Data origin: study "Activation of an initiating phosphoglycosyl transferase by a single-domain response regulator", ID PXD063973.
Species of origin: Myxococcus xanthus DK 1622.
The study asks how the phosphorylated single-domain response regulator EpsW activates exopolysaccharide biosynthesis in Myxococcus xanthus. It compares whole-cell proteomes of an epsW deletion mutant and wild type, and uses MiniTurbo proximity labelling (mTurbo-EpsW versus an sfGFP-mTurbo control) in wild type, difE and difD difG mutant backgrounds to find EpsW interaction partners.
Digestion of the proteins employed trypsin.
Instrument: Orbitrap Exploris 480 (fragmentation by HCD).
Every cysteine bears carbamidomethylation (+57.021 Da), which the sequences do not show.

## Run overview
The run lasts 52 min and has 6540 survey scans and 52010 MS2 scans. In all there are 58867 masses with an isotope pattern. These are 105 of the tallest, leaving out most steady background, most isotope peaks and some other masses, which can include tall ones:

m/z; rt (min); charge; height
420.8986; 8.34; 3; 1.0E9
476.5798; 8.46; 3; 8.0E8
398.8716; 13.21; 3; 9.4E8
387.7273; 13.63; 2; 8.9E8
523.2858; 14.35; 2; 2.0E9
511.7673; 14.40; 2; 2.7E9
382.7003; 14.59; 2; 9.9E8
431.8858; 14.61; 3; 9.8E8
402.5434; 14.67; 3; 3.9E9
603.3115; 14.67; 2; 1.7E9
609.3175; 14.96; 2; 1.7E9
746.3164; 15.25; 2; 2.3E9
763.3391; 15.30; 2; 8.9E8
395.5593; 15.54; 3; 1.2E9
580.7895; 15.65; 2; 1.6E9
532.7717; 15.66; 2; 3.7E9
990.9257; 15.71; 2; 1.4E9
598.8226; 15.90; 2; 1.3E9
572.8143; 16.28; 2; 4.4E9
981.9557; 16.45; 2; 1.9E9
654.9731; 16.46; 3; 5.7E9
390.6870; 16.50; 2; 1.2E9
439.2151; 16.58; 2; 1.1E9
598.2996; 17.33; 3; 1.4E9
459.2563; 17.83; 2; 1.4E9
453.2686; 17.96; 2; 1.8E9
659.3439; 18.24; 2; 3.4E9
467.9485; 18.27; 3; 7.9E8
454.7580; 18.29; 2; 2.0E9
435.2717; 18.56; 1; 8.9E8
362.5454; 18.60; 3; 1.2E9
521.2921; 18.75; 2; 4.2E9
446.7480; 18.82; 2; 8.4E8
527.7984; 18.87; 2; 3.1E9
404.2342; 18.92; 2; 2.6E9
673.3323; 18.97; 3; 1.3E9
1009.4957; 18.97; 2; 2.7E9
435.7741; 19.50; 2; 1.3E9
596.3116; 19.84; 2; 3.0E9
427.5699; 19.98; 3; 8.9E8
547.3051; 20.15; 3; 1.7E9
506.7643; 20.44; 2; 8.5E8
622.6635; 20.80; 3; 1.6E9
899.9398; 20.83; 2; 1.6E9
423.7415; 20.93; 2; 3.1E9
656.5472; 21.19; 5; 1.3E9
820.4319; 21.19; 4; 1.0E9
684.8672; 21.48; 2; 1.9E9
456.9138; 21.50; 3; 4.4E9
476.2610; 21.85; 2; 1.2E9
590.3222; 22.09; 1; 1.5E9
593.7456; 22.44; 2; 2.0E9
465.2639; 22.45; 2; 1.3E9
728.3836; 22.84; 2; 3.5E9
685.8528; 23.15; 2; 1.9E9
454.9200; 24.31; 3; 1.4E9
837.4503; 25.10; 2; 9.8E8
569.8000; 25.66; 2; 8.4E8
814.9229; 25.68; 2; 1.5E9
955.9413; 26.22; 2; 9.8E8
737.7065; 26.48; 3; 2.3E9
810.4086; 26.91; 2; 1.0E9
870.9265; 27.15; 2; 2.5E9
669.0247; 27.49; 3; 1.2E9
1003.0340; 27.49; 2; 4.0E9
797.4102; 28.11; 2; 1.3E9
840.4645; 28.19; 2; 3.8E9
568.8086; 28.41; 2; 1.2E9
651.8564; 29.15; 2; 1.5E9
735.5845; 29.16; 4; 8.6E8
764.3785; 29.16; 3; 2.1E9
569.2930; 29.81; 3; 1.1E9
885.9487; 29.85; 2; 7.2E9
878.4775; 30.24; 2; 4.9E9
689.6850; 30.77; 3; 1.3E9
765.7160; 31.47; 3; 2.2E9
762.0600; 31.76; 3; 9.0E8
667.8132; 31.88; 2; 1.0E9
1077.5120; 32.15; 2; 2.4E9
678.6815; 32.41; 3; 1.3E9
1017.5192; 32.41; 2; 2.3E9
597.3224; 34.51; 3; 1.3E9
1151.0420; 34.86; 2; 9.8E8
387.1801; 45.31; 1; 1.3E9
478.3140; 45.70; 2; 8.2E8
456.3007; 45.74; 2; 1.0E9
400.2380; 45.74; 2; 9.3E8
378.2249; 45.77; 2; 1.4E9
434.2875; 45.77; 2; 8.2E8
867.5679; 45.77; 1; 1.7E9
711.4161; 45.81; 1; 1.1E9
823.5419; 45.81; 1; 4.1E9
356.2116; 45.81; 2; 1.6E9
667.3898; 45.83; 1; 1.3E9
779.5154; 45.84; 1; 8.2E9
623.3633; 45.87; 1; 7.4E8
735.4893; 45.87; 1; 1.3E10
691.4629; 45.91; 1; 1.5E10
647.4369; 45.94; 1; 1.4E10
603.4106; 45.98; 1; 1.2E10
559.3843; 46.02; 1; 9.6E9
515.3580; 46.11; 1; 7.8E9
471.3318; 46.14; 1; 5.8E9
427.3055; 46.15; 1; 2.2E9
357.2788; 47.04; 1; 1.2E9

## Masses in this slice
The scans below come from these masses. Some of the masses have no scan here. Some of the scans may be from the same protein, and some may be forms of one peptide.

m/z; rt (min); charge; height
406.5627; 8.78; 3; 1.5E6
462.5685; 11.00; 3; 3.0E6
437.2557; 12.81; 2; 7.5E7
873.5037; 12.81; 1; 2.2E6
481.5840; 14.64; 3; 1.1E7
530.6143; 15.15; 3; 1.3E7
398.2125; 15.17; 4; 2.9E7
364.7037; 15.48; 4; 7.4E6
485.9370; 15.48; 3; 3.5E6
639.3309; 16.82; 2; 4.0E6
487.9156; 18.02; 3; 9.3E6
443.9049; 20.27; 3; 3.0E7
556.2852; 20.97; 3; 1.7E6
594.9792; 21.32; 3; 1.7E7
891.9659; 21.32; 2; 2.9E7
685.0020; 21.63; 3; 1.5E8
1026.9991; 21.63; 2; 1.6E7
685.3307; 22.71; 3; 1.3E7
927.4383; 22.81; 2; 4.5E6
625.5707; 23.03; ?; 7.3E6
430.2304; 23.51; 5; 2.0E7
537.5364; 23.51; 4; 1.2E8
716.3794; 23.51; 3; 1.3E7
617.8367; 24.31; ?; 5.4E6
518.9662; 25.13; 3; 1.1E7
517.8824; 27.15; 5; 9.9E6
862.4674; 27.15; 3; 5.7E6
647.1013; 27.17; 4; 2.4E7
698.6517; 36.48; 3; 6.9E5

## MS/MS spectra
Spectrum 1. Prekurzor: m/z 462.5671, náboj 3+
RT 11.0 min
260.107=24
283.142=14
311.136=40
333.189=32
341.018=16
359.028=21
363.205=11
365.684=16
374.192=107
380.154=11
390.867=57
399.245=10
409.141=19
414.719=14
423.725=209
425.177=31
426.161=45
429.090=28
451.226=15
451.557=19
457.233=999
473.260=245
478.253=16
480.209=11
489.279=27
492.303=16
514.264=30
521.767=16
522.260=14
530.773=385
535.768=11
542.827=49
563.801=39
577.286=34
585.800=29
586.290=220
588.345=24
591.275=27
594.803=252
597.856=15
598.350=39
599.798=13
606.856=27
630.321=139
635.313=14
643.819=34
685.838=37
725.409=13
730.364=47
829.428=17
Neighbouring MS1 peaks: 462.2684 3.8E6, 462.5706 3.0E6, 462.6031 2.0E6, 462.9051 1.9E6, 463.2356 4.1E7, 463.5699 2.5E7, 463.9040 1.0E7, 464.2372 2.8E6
Peak assignments: 260.107 -> b2 | 363.205 -> y7++ | 489.279 -> y5 | 514.264 -> y10++ | 563.801 -> y11++ | 588.345 -> y6 | 635.313 -> y12-NH3++ | 643.819 -> y12++ | 725.409 -> y7
Best hit: VCVNSTHVATAAR - 65%
Source protein: Deoxyribose-phosphate aldolase (deoC, A0A7Y4IIG1), if the peptide is right

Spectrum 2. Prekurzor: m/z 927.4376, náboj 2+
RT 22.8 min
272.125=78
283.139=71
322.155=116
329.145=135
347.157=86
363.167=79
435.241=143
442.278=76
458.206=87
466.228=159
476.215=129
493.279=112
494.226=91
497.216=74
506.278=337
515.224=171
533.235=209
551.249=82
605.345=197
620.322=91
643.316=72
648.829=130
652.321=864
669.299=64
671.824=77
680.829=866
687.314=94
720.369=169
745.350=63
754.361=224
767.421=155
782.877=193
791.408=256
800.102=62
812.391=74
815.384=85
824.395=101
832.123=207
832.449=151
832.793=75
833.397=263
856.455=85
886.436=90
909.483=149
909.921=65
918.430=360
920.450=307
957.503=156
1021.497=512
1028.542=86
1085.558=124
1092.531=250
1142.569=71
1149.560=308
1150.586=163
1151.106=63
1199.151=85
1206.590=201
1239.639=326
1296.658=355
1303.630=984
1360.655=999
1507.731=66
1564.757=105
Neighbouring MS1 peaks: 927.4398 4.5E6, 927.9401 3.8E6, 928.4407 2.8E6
Peak assignments: 272.125 -> b3-H2O | 283.139 -> internal-PGGA | 322.155 -> y2 | 329.145 -> b4-H2O | 347.157 -> b4 | 363.167 -> internal-TGFG | 435.241 -> y3 | 442.278 -> y4-CH4SO | 466.228 -> a5 | 476.215 -> b5-H2O | 494.226 -> b5 | 506.278 -> y4 | 533.235 -> b6-H2O | 551.249 -> b6 | 605.345 -> y5 | 620.322 -> y13-CH4SO++ | 643.316 -> y13-H2O++ | 648.829 -> y14-CH4SO++ | 652.321 -> y13++ | 671.824 -> y14-H2O++ | 680.829 -> y14++ | 687.314 -> b8-H2O | 720.369 -> y6 | 745.350 -> y15-H2O++ | 754.361 -> y15++ | 782.877 -> y16++ | 791.408 -> y7 | 815.384 -> b10-H2O | 824.395 -> y17-H2O++ | 833.397 -> y17++ | 856.455 -> y8-CH4SO | 918.430 -> precursor-H2O++ | 920.450 -> y8 | 957.503 -> y9-CH4SO | 1021.497 -> y9 | 1028.542 -> y10-CH4SO | 1085.558 -> y11-CH4SO | 1092.531 -> y10 | 1149.560 -> y11 | 1206.590 -> y12 | 1239.639 -> y13-CH4SO | 1296.658 -> y14-CH4SO | 1303.630 -> y13 | 1360.655 -> y14 | 1507.731 -> y15 | 1564.757 -> y16
Best hit: TSTGFGPGGATEADVALM[Oxidation]R - 99%
Source protein: Deoxyribose-phosphate aldolase (deoC, A0A7Y4IIG1)

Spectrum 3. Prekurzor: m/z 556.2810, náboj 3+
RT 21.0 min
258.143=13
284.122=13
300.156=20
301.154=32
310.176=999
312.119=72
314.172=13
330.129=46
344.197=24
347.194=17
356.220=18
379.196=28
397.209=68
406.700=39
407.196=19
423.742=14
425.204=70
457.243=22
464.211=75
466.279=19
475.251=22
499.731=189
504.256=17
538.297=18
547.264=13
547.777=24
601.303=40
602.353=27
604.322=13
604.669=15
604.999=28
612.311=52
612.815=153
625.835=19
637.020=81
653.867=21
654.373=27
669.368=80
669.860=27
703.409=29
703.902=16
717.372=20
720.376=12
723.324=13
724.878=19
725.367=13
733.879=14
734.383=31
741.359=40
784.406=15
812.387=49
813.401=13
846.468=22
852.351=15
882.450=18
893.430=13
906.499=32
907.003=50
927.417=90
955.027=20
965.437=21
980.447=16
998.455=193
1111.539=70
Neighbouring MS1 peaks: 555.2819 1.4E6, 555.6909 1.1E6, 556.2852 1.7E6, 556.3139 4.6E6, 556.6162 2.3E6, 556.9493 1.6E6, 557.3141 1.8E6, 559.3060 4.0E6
Peak assignments: 258.143 -> y2-H2O | 300.156 -> internal-IAD | 312.119 -> b3-H2O | 314.172 -> internal-AEI | 330.129 -> b3 | 347.194 -> y3 | 356.220 -> internal-EII | 406.700 -> y7++ | 425.204 -> b4-H2O | 457.243 -> y4-H2O | 464.211 -> y8++ | 475.251 -> y4 | 499.731 -> y9++ | 547.264 -> y10-H2O++ | 612.311 -> y5 | 612.815 -> y11++ | 724.878 -> y13-H2O++ | 725.367 -> y13-NH3++ | 733.879 -> y13++ | 741.359 -> y6 | 812.387 -> y7 | 927.417 -> y8 | 980.447 -> y9-H2O | 998.455 -> y9 | 1111.539 -> y10
Best hit: EAEIIIADAEHQAEK - 99%
Source protein: Cell-division initiation protein DivIVA (divIVA, Q1D7Q8)

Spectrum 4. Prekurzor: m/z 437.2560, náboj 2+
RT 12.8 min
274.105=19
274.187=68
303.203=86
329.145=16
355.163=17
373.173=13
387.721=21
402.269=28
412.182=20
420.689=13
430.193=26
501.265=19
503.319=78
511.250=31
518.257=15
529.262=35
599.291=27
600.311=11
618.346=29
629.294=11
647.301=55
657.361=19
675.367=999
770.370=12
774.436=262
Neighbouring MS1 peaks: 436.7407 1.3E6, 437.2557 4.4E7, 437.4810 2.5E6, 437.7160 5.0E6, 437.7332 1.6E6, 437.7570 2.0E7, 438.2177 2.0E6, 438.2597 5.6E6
Peak assignments: 274.105 -> internal-GDT | 303.203 -> y3 | 373.173 -> internal-VGDT | 387.721 -> y8++ | 402.269 -> y4 | 503.319 -> y5 | 618.346 -> y6 | 657.361 -> y7-H2O | 675.367 -> y7 | 774.436 -> y8
Best hit: VVGDTVGVK - 99%
Source protein: Deoxyribose-phosphate aldolase (deoC, A0A7Y4IIG1)

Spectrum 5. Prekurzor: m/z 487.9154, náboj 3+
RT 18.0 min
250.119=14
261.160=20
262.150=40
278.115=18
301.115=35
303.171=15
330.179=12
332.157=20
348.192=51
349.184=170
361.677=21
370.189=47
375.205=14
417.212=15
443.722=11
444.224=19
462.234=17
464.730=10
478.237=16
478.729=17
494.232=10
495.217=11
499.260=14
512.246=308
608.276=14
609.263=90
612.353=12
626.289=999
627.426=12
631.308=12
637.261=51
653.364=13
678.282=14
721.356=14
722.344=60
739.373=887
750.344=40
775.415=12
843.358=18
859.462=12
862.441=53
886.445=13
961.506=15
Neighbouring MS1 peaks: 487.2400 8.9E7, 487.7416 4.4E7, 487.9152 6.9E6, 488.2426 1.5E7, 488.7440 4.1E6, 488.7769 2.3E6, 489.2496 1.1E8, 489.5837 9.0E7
Peak assignments: 499.260 -> y4 | 612.353 -> y5 | 631.308 -> y11++ | 775.415 -> y6 | 862.441 -> y7 | 961.506 -> y8
Best hit: TVNDAVSYINTHK - 90%
Source protein: Acyl carrier protein (acpP, Q1D342)
Likely co-fragmented peptide: SFINYSSR (2+, m/z 487.24): 262.150 -> y2 | 348.192 -> b3 | 349.184 -> y3 | 462.234 -> b4 | 512.246 -> y4 | 626.289 -> y5 | 739.373 -> y6 | 886.445 -> y7

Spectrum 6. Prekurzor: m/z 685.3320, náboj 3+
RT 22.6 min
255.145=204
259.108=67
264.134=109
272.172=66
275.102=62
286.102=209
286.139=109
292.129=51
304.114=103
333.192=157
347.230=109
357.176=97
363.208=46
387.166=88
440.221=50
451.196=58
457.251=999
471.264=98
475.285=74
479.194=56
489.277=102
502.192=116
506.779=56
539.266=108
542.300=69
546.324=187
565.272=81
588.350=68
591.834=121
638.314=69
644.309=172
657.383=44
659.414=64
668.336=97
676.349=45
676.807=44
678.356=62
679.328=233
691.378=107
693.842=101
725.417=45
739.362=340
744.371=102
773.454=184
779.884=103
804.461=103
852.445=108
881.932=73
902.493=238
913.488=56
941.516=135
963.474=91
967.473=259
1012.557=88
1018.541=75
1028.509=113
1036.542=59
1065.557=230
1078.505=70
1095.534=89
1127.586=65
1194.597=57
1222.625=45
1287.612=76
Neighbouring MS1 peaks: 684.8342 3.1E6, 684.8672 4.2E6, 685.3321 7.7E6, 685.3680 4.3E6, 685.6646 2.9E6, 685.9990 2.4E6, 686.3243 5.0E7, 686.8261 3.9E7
Peak assignments: 264.134 -> a2 | 275.102 -> b2-NH3 | 286.102 -> internal-N[Deamidated]ST-H2O | 292.129 -> b2 | 304.114 -> internal-N[Deamidated]ST | 363.208 -> y7++ | 457.251 -> y9++ | 471.264 -> y5-H2O | 479.194 -> b4-NH3 | 489.277 -> y5 | 588.350 -> y6 | 644.309 -> y12++ | 679.328 -> precursor-H2O+++ | 693.842 -> y13++ | 725.417 -> y7 | 744.371 -> y14++ | 779.884 -> y15++ | 881.932 -> y17++ | 913.488 -> y9 | 963.474 -> y18++ | 1028.509 -> y10 | 1127.586 -> y11 | 1287.612 -> y12
Best hit: QYGFATVCVN[Deamidated]STHVATAAR - 99%
Source protein: Deoxyribose-phosphate aldolase (deoC, A0A7Y4IIG1)

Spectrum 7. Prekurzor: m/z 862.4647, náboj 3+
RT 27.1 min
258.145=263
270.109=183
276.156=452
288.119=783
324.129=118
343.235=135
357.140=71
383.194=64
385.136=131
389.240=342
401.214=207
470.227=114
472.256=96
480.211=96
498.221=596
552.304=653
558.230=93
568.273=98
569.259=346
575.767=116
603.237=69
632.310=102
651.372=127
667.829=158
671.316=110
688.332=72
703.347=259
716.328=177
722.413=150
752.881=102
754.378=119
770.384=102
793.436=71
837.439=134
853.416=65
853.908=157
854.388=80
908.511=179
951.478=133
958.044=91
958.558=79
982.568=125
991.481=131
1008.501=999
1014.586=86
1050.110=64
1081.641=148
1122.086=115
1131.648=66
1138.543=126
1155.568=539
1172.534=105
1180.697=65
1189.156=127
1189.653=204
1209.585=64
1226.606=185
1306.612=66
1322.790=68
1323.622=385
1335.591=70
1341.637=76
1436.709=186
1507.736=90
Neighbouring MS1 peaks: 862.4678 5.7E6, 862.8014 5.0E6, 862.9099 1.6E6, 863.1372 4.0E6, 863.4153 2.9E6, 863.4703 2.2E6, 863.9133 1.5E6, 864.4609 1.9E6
Peak assignments: 270.109 -> internal-EAS-H2O | 288.119 -> internal-EAS | 324.129 -> b3 | 343.235 -> y3 | 558.230 -> b5 | 575.767 -> b10++ | 632.310 -> b11++ | 667.829 -> b12++ | 671.316 -> b6 | 703.347 -> b13++ | 752.881 -> b14++ | 770.384 -> b7 | 908.511 -> y17++ | 958.044 -> y18++ | 982.568 -> y9 | 1014.586 -> y19++ | 1050.110 -> y20++ | 1081.641 -> y10 | 1122.086 -> b21++ | 1131.648 -> y21++ | 1180.697 -> y11 | 1189.156 -> y22++ | 1189.653 -> y22++ isotope | 1322.790 -> y13
Best hit: AHDYALVHQDIAAVVEASRPVPVK - 99%
Source protein: Deoxyribose-phosphate aldolase (deoC, A0A7Y4IIG1)

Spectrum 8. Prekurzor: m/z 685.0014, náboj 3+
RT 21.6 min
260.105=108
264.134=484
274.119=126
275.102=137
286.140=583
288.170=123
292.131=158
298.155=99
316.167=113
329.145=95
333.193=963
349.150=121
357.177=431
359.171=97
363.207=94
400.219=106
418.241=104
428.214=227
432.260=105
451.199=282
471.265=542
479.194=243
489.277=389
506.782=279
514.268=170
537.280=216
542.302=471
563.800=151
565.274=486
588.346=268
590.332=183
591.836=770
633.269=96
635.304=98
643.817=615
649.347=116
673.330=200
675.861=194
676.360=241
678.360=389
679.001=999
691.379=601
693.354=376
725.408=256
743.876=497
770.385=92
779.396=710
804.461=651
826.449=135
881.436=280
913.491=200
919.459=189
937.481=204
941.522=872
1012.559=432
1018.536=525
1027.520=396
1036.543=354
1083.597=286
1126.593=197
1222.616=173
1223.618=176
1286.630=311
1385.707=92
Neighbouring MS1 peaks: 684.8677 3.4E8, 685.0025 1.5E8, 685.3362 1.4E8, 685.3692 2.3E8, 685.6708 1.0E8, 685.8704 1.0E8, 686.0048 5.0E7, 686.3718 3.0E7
Compared with scan 6, this peptide measures about 0.99 Da lighter. Recurring here: that scan's b2, y5, y6, y7, y7++ and y9. Moved by the same mass, divided by the ion's charge: that scan's y10 to 1027.520, y11 to 1126.593, y12 to 1286.630, y12++ to 643.817, y13++ to 693.354.
Peak assignments: 260.105 -> internal-VC | 264.134 -> a2 | 274.119 -> b2-H2O | 275.102 -> b2-NH3 | 292.131 -> b2 | 349.150 -> b3 | 363.207 -> y7++ | 418.241 -> y4 | 471.265 -> y5-H2O | 479.194 -> b4-NH3 | 489.277 -> y5 | 514.268 -> y10++ | 563.800 -> y11++ | 588.346 -> y6 | 635.304 -> y12-NH3++ | 643.817 -> y12++ | 679.001 -> precursor-H2O+++ | 693.354 -> y13++ | 725.408 -> y7 | 743.876 -> y14++ | 770.385 -> y15-H2O++ | 779.396 -> y15++ | 826.449 -> y8 | 881.436 -> y17++ | 913.491 -> y9 | 1027.520 -> y10 | 1126.593 -> y11 | 1286.630 -> y12 | 1385.707 -> y13
Best hit: QYGFATVCVNSTHVATAAR - 99%
Source protein: Deoxyribose-phosphate aldolase (deoC, A0A7Y4IIG1)
Likely co-fragmented peptide: ADVAAHITGTVWK (2+, m/z 684.87): 286.140 -> b3 | 333.193 -> y2 | 357.177 -> b4 | 428.214 -> b5 | 432.260 -> y3 | 565.274 -> b6 | 590.332 -> y5 | 678.360 -> b7 | 691.379 -> y6 | 804.461 -> y7 | 941.522 -> y8 | 1012.559 -> y9 | 1036.543 -> b11 | 1083.597 -> y10 | 1222.616 -> b12

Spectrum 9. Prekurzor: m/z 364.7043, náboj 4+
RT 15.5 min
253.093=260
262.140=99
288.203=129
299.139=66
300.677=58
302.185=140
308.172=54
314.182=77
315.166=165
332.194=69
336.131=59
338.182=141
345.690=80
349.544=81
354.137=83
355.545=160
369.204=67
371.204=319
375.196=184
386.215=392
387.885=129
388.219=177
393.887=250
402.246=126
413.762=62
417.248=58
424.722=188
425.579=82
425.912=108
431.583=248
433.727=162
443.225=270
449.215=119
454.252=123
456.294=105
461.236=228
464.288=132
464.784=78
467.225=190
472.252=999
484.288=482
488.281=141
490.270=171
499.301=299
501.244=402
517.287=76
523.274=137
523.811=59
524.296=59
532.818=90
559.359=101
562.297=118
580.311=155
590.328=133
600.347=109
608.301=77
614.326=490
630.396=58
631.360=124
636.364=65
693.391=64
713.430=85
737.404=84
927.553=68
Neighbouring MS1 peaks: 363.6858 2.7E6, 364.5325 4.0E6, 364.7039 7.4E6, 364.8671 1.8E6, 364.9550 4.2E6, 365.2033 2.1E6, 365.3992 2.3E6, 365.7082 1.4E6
Peak assignments: 300.677 -> y5++ | 355.545 -> y9+++ | 375.196 -> y3 | 393.887 -> y10+++ | 413.762 -> y7++ | 431.583 -> y11+++ | 464.288 -> y8++ | 467.225 -> internal-IDHT | 472.252 -> y4 | 523.811 -> y9-H2O++ | 524.296 -> y9-NH3++ | 532.818 -> y9++ | 590.328 -> y10++ | 600.347 -> y5 | 713.430 -> y6 | 927.553 -> y8
Best hit: YIDHTLLKPEAR - 99%
Source protein: Deoxyribose-phosphate aldolase (deoC, A0A7Y4IIG1)

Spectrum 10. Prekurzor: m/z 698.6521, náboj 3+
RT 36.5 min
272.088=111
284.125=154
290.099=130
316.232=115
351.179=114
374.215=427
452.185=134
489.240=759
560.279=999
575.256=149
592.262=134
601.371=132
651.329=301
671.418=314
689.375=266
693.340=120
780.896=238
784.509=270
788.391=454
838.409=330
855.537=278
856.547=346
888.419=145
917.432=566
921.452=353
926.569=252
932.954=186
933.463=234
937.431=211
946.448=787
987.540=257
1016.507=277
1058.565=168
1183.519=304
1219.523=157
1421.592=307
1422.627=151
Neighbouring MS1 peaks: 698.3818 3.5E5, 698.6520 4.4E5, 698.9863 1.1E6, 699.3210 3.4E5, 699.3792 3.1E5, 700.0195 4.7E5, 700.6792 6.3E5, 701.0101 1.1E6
Peak assignments: 272.088 -> b3-H2O | 290.099 -> b3 | 374.215 -> y3 | 489.240 -> y4 | 560.279 -> y5 | 780.896 -> y13++ | 788.391 -> y7 | 838.409 -> y14++ | 917.432 -> y8 | 937.431 -> y16-H2O++ | 946.448 -> y16++ | 1016.507 -> y9 | 1421.592 -> b12
Best hit: SDSEDLFHFVEDIAN[Deamidated]QAR - 98%
Source protein: Deoxyribose-phosphate aldolase (deoC, A0A7Y4IIG1)

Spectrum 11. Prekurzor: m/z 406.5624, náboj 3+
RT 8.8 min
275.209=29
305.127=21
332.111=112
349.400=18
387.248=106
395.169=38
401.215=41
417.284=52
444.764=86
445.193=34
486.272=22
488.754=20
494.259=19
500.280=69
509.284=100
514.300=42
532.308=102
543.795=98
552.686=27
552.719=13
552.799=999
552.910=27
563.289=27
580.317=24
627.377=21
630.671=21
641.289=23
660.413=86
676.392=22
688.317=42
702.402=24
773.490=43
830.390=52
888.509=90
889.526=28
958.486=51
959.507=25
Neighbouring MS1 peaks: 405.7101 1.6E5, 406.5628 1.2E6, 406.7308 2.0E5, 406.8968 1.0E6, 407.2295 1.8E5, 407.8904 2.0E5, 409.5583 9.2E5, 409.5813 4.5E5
Peak assignments: 275.209 -> y2 | 332.111 -> internal-SED | 387.248 -> y7++ | 417.284 -> y4 | 444.764 -> y8++ | 445.193 -> b4 | 500.280 -> y9-H2O++ | 509.284 -> y9++ | 514.300 -> y5-H2O | 532.308 -> y5 | 543.795 -> y10-H2O++ | 552.799 -> y10++ | 660.413 -> y6 | 773.490 -> y7 | 888.509 -> y8
Best hit: ISEDLKDAAKK - 99%
Source protein: Cell-division initiation protein DivIVA (divIVA, Q1D7Q8)

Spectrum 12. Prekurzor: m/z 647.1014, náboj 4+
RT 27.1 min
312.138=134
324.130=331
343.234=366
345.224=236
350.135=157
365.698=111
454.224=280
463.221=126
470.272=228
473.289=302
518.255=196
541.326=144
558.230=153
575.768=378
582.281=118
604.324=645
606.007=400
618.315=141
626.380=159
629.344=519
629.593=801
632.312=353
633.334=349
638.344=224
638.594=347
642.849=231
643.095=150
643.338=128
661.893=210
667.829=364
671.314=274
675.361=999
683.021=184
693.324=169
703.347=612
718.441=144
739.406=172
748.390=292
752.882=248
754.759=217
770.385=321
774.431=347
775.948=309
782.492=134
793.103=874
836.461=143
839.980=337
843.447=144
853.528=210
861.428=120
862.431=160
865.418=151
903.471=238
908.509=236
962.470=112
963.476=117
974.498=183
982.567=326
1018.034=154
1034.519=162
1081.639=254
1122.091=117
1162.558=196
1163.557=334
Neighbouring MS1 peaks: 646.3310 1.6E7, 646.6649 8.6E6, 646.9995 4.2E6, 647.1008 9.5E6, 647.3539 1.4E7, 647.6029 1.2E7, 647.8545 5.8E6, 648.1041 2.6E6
Same neutral mass as scan 7, at another charge and at about the same time. Recurring here: that scan's b12++, b13++, b14++, b21++, y3, y9, y10 and y17++.
Peak assignments: 324.130 -> b3 | 343.234 -> y3 | 350.135 -> internal-DYA | 454.224 -> b8++ | 463.221 -> internal-DYAL | 518.255 -> b9++ | 541.326 -> y10++ | 558.230 -> b5 | 575.768 -> b10++ | 606.007 -> y17+++ | 626.380 -> y12++ | 629.344 -> y23++++ | 629.593 -> y23++++ isotope | 632.312 -> b11++ | 642.849 -> precursor-NH3++++ | 643.095 -> precursor-NH3++++ isotope | 661.893 -> y13++ | 667.829 -> b12++ | 671.314 -> b6 | 683.021 -> b19+++ | 703.347 -> b13++ | 718.441 -> y14++ | 748.390 -> b21+++ | 752.882 -> b14++ | 754.759 -> y21+++ | 770.385 -> b7 | 775.948 -> y15++ | 782.492 -> y7 | 793.103 -> y22+++ | 839.980 -> y16++ | 853.528 -> y8 | 908.509 -> y17++ | 982.567 -> y9 | 1081.639 -> y10 | 1122.091 -> b21++
Best hit: AHDYALVHQDIAAVVEASRPVPVK - 99%
Source protein: Deoxyribose-phosphate aldolase (deoC, A0A7Y4IIG1)
Likely co-fragmented peptide: GKANVYPMTAEVAMQLGR (3+, m/z 646.00): 345.224 -> y3 | 470.272 -> b5 | 604.324 -> y5 | 633.334 -> b6 | 675.361 -> y6 | 774.431 -> y7 | 861.428 -> b8 | 903.471 -> y8 | 1162.558 -> b11

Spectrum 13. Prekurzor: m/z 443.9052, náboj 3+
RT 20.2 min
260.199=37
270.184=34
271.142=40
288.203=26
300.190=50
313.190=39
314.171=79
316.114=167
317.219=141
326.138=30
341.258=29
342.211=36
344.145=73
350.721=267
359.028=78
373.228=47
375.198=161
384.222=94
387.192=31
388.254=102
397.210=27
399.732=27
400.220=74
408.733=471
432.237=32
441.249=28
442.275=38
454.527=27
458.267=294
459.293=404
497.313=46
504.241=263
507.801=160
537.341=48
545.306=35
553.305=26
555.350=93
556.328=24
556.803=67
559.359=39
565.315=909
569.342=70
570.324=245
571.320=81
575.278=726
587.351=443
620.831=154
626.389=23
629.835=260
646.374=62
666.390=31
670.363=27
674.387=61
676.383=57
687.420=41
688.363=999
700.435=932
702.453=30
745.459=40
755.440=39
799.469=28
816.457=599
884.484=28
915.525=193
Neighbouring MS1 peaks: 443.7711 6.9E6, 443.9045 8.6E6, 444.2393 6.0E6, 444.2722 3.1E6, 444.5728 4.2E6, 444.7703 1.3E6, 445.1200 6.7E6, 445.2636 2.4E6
Peak assignments: 314.171 -> internal-DVV | 316.114 -> b3 | 341.258 -> internal-VKL | 344.145 -> internal-EDV | 375.198 -> y3 | 400.220 -> y7-NH3++ | 408.733 -> y7++ | 458.267 -> y8++ | 504.241 -> y4 | 507.801 -> y9++ | 556.803 -> y10-NH3++ | 565.315 -> y10++ | 575.278 -> y5 | 620.831 -> y11-H2O++ | 629.835 -> y11++ | 688.363 -> y6 | 816.457 -> y7 | 915.525 -> y8
Best hit: AEDVVKLAEEAR - 99%
Source protein: Deoxyribose-phosphate aldolase (deoC, A0A7Y4IIG1)
Likely co-fragmented peptide: SVIQAALGK (2+, m/z 443.77): 300.190 -> b3 | 317.219 -> y3 | 388.254 -> y4 | 459.293 -> y5 | 570.324 -> b6 | 587.351 -> y6 | 700.435 -> y7

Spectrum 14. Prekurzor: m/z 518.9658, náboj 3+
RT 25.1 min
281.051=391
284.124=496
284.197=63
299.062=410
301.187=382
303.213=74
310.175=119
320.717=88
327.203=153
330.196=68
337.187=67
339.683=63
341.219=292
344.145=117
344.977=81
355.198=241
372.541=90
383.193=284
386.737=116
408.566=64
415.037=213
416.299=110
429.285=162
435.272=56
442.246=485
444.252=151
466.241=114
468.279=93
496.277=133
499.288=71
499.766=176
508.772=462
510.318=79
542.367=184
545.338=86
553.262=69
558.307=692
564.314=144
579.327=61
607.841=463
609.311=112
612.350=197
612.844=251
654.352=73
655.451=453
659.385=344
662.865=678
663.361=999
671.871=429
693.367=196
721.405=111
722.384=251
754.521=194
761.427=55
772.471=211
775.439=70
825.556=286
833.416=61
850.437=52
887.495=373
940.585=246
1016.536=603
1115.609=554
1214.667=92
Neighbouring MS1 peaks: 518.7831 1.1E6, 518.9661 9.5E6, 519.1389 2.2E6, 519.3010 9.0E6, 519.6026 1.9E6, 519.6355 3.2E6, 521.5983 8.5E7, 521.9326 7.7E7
Peak assignments: 303.213 -> y2 | 327.203 -> internal-VQV | 330.196 -> y5++ | 341.219 -> b3 | 344.145 -> internal-VED | 386.737 -> y6++ | 416.299 -> y3 | 444.252 -> y7++ | 499.766 -> y8-H2O++ | 508.772 -> y8++ | 545.338 -> y4 | 558.307 -> y9++ | 607.841 -> y10++ | 659.385 -> y5 | 662.865 -> y11-H2O++ | 663.361 -> y11-NH3++ | 671.871 -> y11++ | 721.405 -> y12++ | 772.471 -> y6 | 887.495 -> y7 | 1016.536 -> y8 | 1115.609 -> y9 | 1214.667 -> y10
Best hit: LVQVVEDINELKR - 99%
Source protein: Cell-division initiation protein DivIVA (divIVA, Q1D7Q8)
Likely co-fragmented peptide: FGKEFPQGTELFR (3+, m/z 519.27): 435.272 -> y3 | 564.314 -> y4 | 722.384 -> y6 | 850.437 -> y7

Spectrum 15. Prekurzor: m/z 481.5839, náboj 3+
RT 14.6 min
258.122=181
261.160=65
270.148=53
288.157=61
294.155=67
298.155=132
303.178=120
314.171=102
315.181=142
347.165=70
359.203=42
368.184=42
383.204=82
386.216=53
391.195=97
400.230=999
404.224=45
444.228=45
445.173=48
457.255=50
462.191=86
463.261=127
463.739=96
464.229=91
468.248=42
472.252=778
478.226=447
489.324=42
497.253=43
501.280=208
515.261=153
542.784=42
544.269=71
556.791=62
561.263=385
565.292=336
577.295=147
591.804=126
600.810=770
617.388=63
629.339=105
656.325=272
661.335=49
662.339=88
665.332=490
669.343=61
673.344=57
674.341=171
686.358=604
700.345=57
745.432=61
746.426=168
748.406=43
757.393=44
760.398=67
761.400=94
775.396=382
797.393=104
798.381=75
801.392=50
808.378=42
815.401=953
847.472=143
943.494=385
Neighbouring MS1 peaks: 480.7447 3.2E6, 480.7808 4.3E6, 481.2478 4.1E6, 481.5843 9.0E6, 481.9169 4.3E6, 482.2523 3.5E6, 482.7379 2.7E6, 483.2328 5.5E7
Peak assignments: 258.122 -> internal-AW | 303.178 -> y3 | 314.171 -> b3 | 315.181 -> internal-WK | 383.204 -> y4-NH3 | 386.216 -> internal-AWK | 400.230 -> y4 | 463.739 -> y9-NH3++ | 472.252 -> y9++ | 501.280 -> y5 | 515.261 -> internal-EAWK | 565.292 -> y10++ | 591.804 -> y11-H2O++ | 600.810 -> y11++ | 629.339 -> y6 | 656.325 -> y12-H2O++ | 665.332 -> y12++ | 686.358 -> y7 | 757.393 -> b6 | 798.381 -> y8-NH3 | 815.401 -> y8 | 943.494 -> y9
Best hit: LEAWKEGQTPGAR - 99%
Source protein: Deoxyribose-phosphate aldolase (deoC, A0A7Y4IIG1)

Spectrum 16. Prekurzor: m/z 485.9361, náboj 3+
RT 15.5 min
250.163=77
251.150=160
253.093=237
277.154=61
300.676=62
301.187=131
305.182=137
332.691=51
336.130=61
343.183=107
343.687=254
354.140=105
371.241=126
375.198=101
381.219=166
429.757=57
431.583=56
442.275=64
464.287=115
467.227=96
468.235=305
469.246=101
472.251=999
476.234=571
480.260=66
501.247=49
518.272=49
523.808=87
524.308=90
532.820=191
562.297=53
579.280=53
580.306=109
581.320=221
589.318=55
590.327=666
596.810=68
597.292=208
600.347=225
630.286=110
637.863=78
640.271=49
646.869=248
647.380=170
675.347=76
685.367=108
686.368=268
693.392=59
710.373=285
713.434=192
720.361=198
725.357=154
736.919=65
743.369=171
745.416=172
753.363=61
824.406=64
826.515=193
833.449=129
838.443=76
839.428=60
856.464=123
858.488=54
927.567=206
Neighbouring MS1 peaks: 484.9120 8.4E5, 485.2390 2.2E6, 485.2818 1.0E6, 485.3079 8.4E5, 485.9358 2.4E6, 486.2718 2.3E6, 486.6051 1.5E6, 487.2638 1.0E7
Same neutral mass as scan 9, at another charge and at about the same time. Shared peaks include scan 9's y5, y5++, y6, y8, y8++, y9++, y10++ and y11+++.
Peak assignments: 253.093 -> internal-DH | 277.154 -> b2 | 300.676 -> y5++ | 336.130 -> internal-DHT-H2O | 354.140 -> internal-DHT | 375.198 -> y3 | 431.583 -> y11+++ | 464.287 -> y8++ | 467.227 -> internal-IDHT | 472.251 -> y4 | 480.260 -> precursor-NH3+++ | 523.808 -> y9-H2O++ | 524.308 -> y9-NH3++ | 532.820 -> y9++ | 581.320 -> y10-H2O++ | 590.327 -> y10++ | 600.347 -> y5 | 630.286 -> b5 | 637.863 -> y11-H2O++ | 646.869 -> y11++ | 713.434 -> y6 | 725.357 -> b6-H2O | 743.369 -> b6 | 826.515 -> y7 | 838.443 -> b7-H2O | 856.464 -> b7 | 927.567 -> y8
Best hit: YIDHTLLKPEAR - 99%
Source protein: Deoxyribose-phosphate aldolase (deoC, A0A7Y4IIG1)

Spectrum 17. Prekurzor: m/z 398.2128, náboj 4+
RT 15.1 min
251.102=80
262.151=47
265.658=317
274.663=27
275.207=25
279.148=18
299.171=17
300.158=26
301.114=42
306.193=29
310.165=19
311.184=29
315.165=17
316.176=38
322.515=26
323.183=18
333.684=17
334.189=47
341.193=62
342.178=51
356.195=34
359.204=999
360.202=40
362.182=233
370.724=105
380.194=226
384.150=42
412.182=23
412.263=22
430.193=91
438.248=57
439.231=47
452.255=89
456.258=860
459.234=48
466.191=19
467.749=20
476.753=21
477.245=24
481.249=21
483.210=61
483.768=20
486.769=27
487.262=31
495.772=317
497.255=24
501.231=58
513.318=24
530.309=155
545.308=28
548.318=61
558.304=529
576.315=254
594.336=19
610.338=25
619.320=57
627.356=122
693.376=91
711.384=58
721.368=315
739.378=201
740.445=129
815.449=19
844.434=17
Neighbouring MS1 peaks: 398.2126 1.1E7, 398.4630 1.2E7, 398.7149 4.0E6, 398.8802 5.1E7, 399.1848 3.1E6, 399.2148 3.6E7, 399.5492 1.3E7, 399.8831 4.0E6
Peak assignments: 275.207 -> y2 | 315.165 -> b3 | 370.724 -> y6++ | 412.182 -> b4-H2O | 412.263 -> y3 | 430.193 -> b4 | 452.255 -> y7++ | 486.769 -> y8-H2O++ | 487.262 -> y8-NH3++ | 495.772 -> y8++ | 501.231 -> b5 | 513.318 -> y4 | 545.308 -> y9++ | 610.338 -> y5-NH3 | 627.356 -> y5 | 740.445 -> y6
Best hit: TVNDAVSYINTHKK - 99%
Source protein: Acyl carrier protein (acpP, Q1D342)

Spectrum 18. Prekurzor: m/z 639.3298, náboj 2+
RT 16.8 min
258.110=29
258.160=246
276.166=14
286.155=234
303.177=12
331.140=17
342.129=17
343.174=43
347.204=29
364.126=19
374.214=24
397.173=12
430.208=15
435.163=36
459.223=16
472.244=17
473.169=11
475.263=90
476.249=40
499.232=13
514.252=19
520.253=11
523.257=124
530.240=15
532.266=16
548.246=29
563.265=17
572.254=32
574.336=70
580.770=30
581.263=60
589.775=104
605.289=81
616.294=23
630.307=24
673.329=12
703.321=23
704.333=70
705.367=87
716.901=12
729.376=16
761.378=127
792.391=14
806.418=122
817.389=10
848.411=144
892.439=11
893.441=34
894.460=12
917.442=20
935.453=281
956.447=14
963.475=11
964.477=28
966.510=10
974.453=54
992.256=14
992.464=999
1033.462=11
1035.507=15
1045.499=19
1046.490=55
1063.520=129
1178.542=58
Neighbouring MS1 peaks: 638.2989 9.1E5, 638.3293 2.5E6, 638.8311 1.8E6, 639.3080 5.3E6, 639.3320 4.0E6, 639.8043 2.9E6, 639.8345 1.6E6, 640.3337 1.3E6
Peak assignments: 286.155 -> y2-NH3 | 303.177 -> y2 | 374.214 -> y3 | 459.223 -> y8-H2O++ | 472.244 -> b4 | 475.263 -> y4 | 523.257 -> y9-H2O++ | 532.266 -> y9++ | 574.336 -> y5 | 704.333 -> b6 | 705.367 -> y6 | 806.418 -> y7 | 917.442 -> y8-H2O | 935.453 -> y8 | 1045.499 -> y9-H2O | 1046.490 -> y9-NH3 | 1063.520 -> y9
Best hit: TLQETMVTAQR - 99%
Source protein: Cell-division initiation protein DivIVA (divIVA, Q1D7Q8)

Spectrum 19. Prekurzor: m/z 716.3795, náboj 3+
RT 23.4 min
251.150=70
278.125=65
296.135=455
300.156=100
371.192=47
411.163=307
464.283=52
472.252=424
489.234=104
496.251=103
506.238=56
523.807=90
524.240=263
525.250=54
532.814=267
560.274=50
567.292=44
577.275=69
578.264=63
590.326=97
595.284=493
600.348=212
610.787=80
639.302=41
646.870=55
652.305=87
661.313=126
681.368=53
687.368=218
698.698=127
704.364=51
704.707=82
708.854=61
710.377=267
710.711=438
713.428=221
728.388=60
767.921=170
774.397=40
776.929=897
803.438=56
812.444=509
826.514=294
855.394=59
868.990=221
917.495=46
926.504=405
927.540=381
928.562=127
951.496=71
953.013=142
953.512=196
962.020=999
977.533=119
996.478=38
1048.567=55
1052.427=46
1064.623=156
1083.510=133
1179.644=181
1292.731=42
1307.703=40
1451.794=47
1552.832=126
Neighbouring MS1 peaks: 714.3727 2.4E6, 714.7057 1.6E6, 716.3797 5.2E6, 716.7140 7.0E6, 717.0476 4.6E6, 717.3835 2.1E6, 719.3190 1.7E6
Compared with scan 9, the neutral mass is about 691.33 Da heavier. Shared peaks include that scan's y4, y5, y6, y8++, y9++ and y10++.
Peak assignments: 278.125 -> b3-H2O | 296.135 -> b3 | 300.156 -> internal-ADL | 371.192 -> internal-ADLA | 411.163 -> b4 | 464.283 -> y8++ | 472.252 -> y4 | 489.234 -> internal-PYID | 496.251 -> a5 | 506.238 -> b5-H2O | 523.807 -> y9-H2O++ | 524.240 -> b5 | 532.814 -> y9++ | 567.292 -> a6 | 577.275 -> b6-H2O | 590.326 -> y10++ | 595.284 -> b6 | 600.348 -> y5 | 610.787 -> b11++ | 646.870 -> y11++ | 652.305 -> b12-H2O++ | 661.313 -> b12++ | 687.368 -> y18+++ | 708.854 -> b13-H2O++ | 710.377 -> precursor-H2O+++ | 710.711 -> precursor-NH3+++ | 713.428 -> y6 | 767.921 -> y13-H2O++ | 774.397 -> b14++ | 776.929 -> y13++ | 803.438 -> y14-H2O++ | 812.444 -> y14++ | 826.514 -> y7 | 855.394 -> b8 | 868.990 -> y15++ | 917.495 -> y16-H2O++ | 926.504 -> y16++ | 951.496 -> b17++ | 953.013 -> y17-H2O++ | 953.512 -> y17-NH3++ | 962.020 -> y17++ | 1064.623 -> y9 | 1083.510 -> b10 | 1179.644 -> y10 | 1292.731 -> y11 | 1552.832 -> y13
Best hit: SHADLAPYIDHTLLKPEAR - 99%
Source protein: Deoxyribose-phosphate aldolase (deoC, A0A7Y4IIG1)

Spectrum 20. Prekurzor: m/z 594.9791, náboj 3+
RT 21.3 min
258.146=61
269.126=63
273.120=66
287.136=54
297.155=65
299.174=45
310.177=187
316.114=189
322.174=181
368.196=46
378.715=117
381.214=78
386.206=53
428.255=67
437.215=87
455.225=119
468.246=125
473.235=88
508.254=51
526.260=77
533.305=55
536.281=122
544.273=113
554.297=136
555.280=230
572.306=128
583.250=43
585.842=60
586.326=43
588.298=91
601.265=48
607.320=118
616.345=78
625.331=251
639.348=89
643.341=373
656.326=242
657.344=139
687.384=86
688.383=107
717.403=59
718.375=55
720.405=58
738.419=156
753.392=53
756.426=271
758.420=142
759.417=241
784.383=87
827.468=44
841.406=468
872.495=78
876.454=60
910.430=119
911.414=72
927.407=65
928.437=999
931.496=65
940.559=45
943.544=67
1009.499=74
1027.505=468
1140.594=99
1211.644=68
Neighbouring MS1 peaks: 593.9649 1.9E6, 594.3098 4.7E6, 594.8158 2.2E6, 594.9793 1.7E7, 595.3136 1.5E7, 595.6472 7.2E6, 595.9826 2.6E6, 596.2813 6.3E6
Peak assignments: 258.146 -> internal-ASV | 269.126 -> internal-GQT-H2O | 273.120 -> internal-SGQ | 287.136 -> internal-GQT | 297.155 -> b4-H2O | 310.177 -> y2 | 368.196 -> b5-H2O | 381.214 -> y3 | 386.206 -> b5 | 455.225 -> b6-H2O | 468.246 -> y4 | 473.235 -> b6 | 554.297 -> b7-H2O | 555.280 -> y5 | 572.306 -> b7 | 625.331 -> b8-H2O | 643.341 -> b8 | 656.326 -> y6 | 738.419 -> b9-H2O | 756.426 -> b9 | 784.383 -> y7 | 841.406 -> y8 | 910.430 -> y9-H2O | 911.414 -> y9-NH3 | 928.437 -> y9 | 1009.499 -> y10-H2O | 1027.505 -> y10 | 1140.594 -> y11
Best hit: VGASASVAIVSGQTSSAKY - 99%
Source protein: a variant or close relative of Deoxyribose-phosphate aldolase (deoC, A0A7Y4IIG1)
Likely co-fragmented peptide: DEALAALQAER (2+, m/z 593.81): 316.114 -> b3 | 616.345 -> y5 | 687.384 -> y6 | 758.420 -> y7

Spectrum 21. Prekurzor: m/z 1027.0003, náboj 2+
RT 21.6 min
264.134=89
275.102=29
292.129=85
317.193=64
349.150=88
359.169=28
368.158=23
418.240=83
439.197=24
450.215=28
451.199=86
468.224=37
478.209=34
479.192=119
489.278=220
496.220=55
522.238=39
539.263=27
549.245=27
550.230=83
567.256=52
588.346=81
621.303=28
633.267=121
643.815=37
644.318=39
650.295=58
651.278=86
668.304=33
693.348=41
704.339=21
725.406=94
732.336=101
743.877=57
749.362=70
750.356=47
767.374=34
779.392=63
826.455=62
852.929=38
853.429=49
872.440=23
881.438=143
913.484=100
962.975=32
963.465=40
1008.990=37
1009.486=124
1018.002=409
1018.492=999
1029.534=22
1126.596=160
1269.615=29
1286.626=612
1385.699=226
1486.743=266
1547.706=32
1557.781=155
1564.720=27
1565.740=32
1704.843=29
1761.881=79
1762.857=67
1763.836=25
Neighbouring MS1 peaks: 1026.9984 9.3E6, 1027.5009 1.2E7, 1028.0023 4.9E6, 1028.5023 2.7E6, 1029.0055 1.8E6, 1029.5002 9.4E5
The same neutral mass as scan 8, in a different charge state and at about the same time. The peaks in common include that scan's y11, y12, y12++, y13, y13++, y14++, y15++ and y17++.
Peak assignments: 264.134 -> a2 | 275.102 -> b2-NH3 | 292.129 -> b2 | 317.193 -> y3 | 349.150 -> b3 | 368.158 -> internal-YGF | 418.240 -> y4 | 439.197 -> internal-YGFA | 468.224 -> a4 | 478.209 -> b4-H2O | 479.192 -> b4-NH3 | 489.278 -> y5 | 496.220 -> b4 | 539.263 -> a5 | 549.245 -> b5-H2O | 550.230 -> b5-NH3 | 567.256 -> b5 | 588.346 -> y6 | 643.815 -> y12++ | 644.318 -> y12++ isotope | 650.295 -> b6-H2O | 651.278 -> b6-NH3 | 668.304 -> b6 | 693.348 -> y13++ | 725.406 -> y7 | 743.877 -> y14++ | 749.362 -> b7-H2O | 767.374 -> b7 | 779.392 -> y15++ | 826.455 -> y8 | 852.929 -> y16++ | 853.429 -> y16++ isotope | 872.440 -> y17-H2O++ | 881.438 -> y17++ | 913.484 -> y9 | 962.975 -> y18++ | 1018.002 -> precursor-H2O++ | 1018.492 -> precursor-NH3++ | 1126.596 -> y11 | 1286.626 -> y12 | 1385.699 -> y13 | 1486.743 -> y14 | 1547.706 -> b14-NH3 | 1557.781 -> y15 | 1564.720 -> b14 | 1704.843 -> y16 | 1761.881 -> y17
Best hit: QYGFATVCVNSTHVATAAR - 99%
Source protein: Deoxyribose-phosphate aldolase (deoC, A0A7Y4IIG1)

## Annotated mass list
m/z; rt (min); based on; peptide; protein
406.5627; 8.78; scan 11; ISEDLKDAAKK; divIVA
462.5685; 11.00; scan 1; VCVNSTHVATAAR (uncertain); deoC, if the peptide is right
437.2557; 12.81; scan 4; VVGDTVGVK; deoC
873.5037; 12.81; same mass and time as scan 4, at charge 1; VVGDTVGVK; deoC
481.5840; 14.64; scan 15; LEAWKEGQTPGAR; deoC
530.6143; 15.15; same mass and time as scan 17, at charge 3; TVNDAVSYINTHKK; acpP
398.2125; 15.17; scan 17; TVNDAVSYINTHKK; acpP
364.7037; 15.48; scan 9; YIDHTLLKPEAR; deoC
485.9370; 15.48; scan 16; YIDHTLLKPEAR; deoC
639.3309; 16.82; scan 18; TLQETMVTAQR; divIVA
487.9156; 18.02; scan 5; TVNDAVSYINTHK; acpP
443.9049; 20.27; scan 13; AEDVVKLAEEAR; deoC
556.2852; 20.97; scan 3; EAEIIIADAEHQAEK; divIVA
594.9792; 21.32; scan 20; VGASASVAIVSGQTSSAKY; a variant or close relative of deoC
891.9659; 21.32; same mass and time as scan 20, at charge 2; VGASASVAIVSGQTSSAKY; a variant or close relative of deoC
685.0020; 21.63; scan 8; QYGFATVCVNSTHVATAAR; deoC
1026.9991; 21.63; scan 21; QYGFATVCVNSTHVATAAR; deoC
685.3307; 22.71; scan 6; QYGFATVCVN[Deamidated]STHVATAAR; deoC
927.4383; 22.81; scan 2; TSTGFGPGGATEADVALM[Oxidation]R; deoC
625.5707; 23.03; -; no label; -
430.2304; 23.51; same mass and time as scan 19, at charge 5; SHADLAPYIDHTLLKPEAR; deoC
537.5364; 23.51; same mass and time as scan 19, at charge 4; SHADLAPYIDHTLLKPEAR; deoC
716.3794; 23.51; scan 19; SHADLAPYIDHTLLKPEAR; deoC
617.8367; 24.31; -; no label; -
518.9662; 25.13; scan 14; LVQVVEDINELKR; divIVA
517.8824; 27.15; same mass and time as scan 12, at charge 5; AHDYALVHQDIAAVVEASRPVPVK; deoC
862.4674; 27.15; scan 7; AHDYALVHQDIAAVVEASRPVPVK; deoC
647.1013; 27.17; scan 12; AHDYALVHQDIAAVVEASRPVPVK; deoC
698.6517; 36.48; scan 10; SDSEDLFHFVEDIAN[Deamidated]QAR; deoC

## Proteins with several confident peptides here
- Scans 2, 4, 6, 7, 8, 9, 10, 12, 13, 15, 16, 19, 20 and 21: 10 peptides of Deoxyribose-phosphate aldolase (deoC, A0A7Y4IIG1) or of its close relatives. Scan 1 may belong here too.
- Scans 3, 11, 14 and 18: 4 peptides of Cell-division initiation protein DivIVA (divIVA, Q1D7Q8). These scans cover residues 66-102 and 111-123 of its 175 residues.
- Scans 5 and 17: 2 peptides of Acyl carrier protein (acpP, Q1D342). These scans cover residues 67-80 of its 80 residues.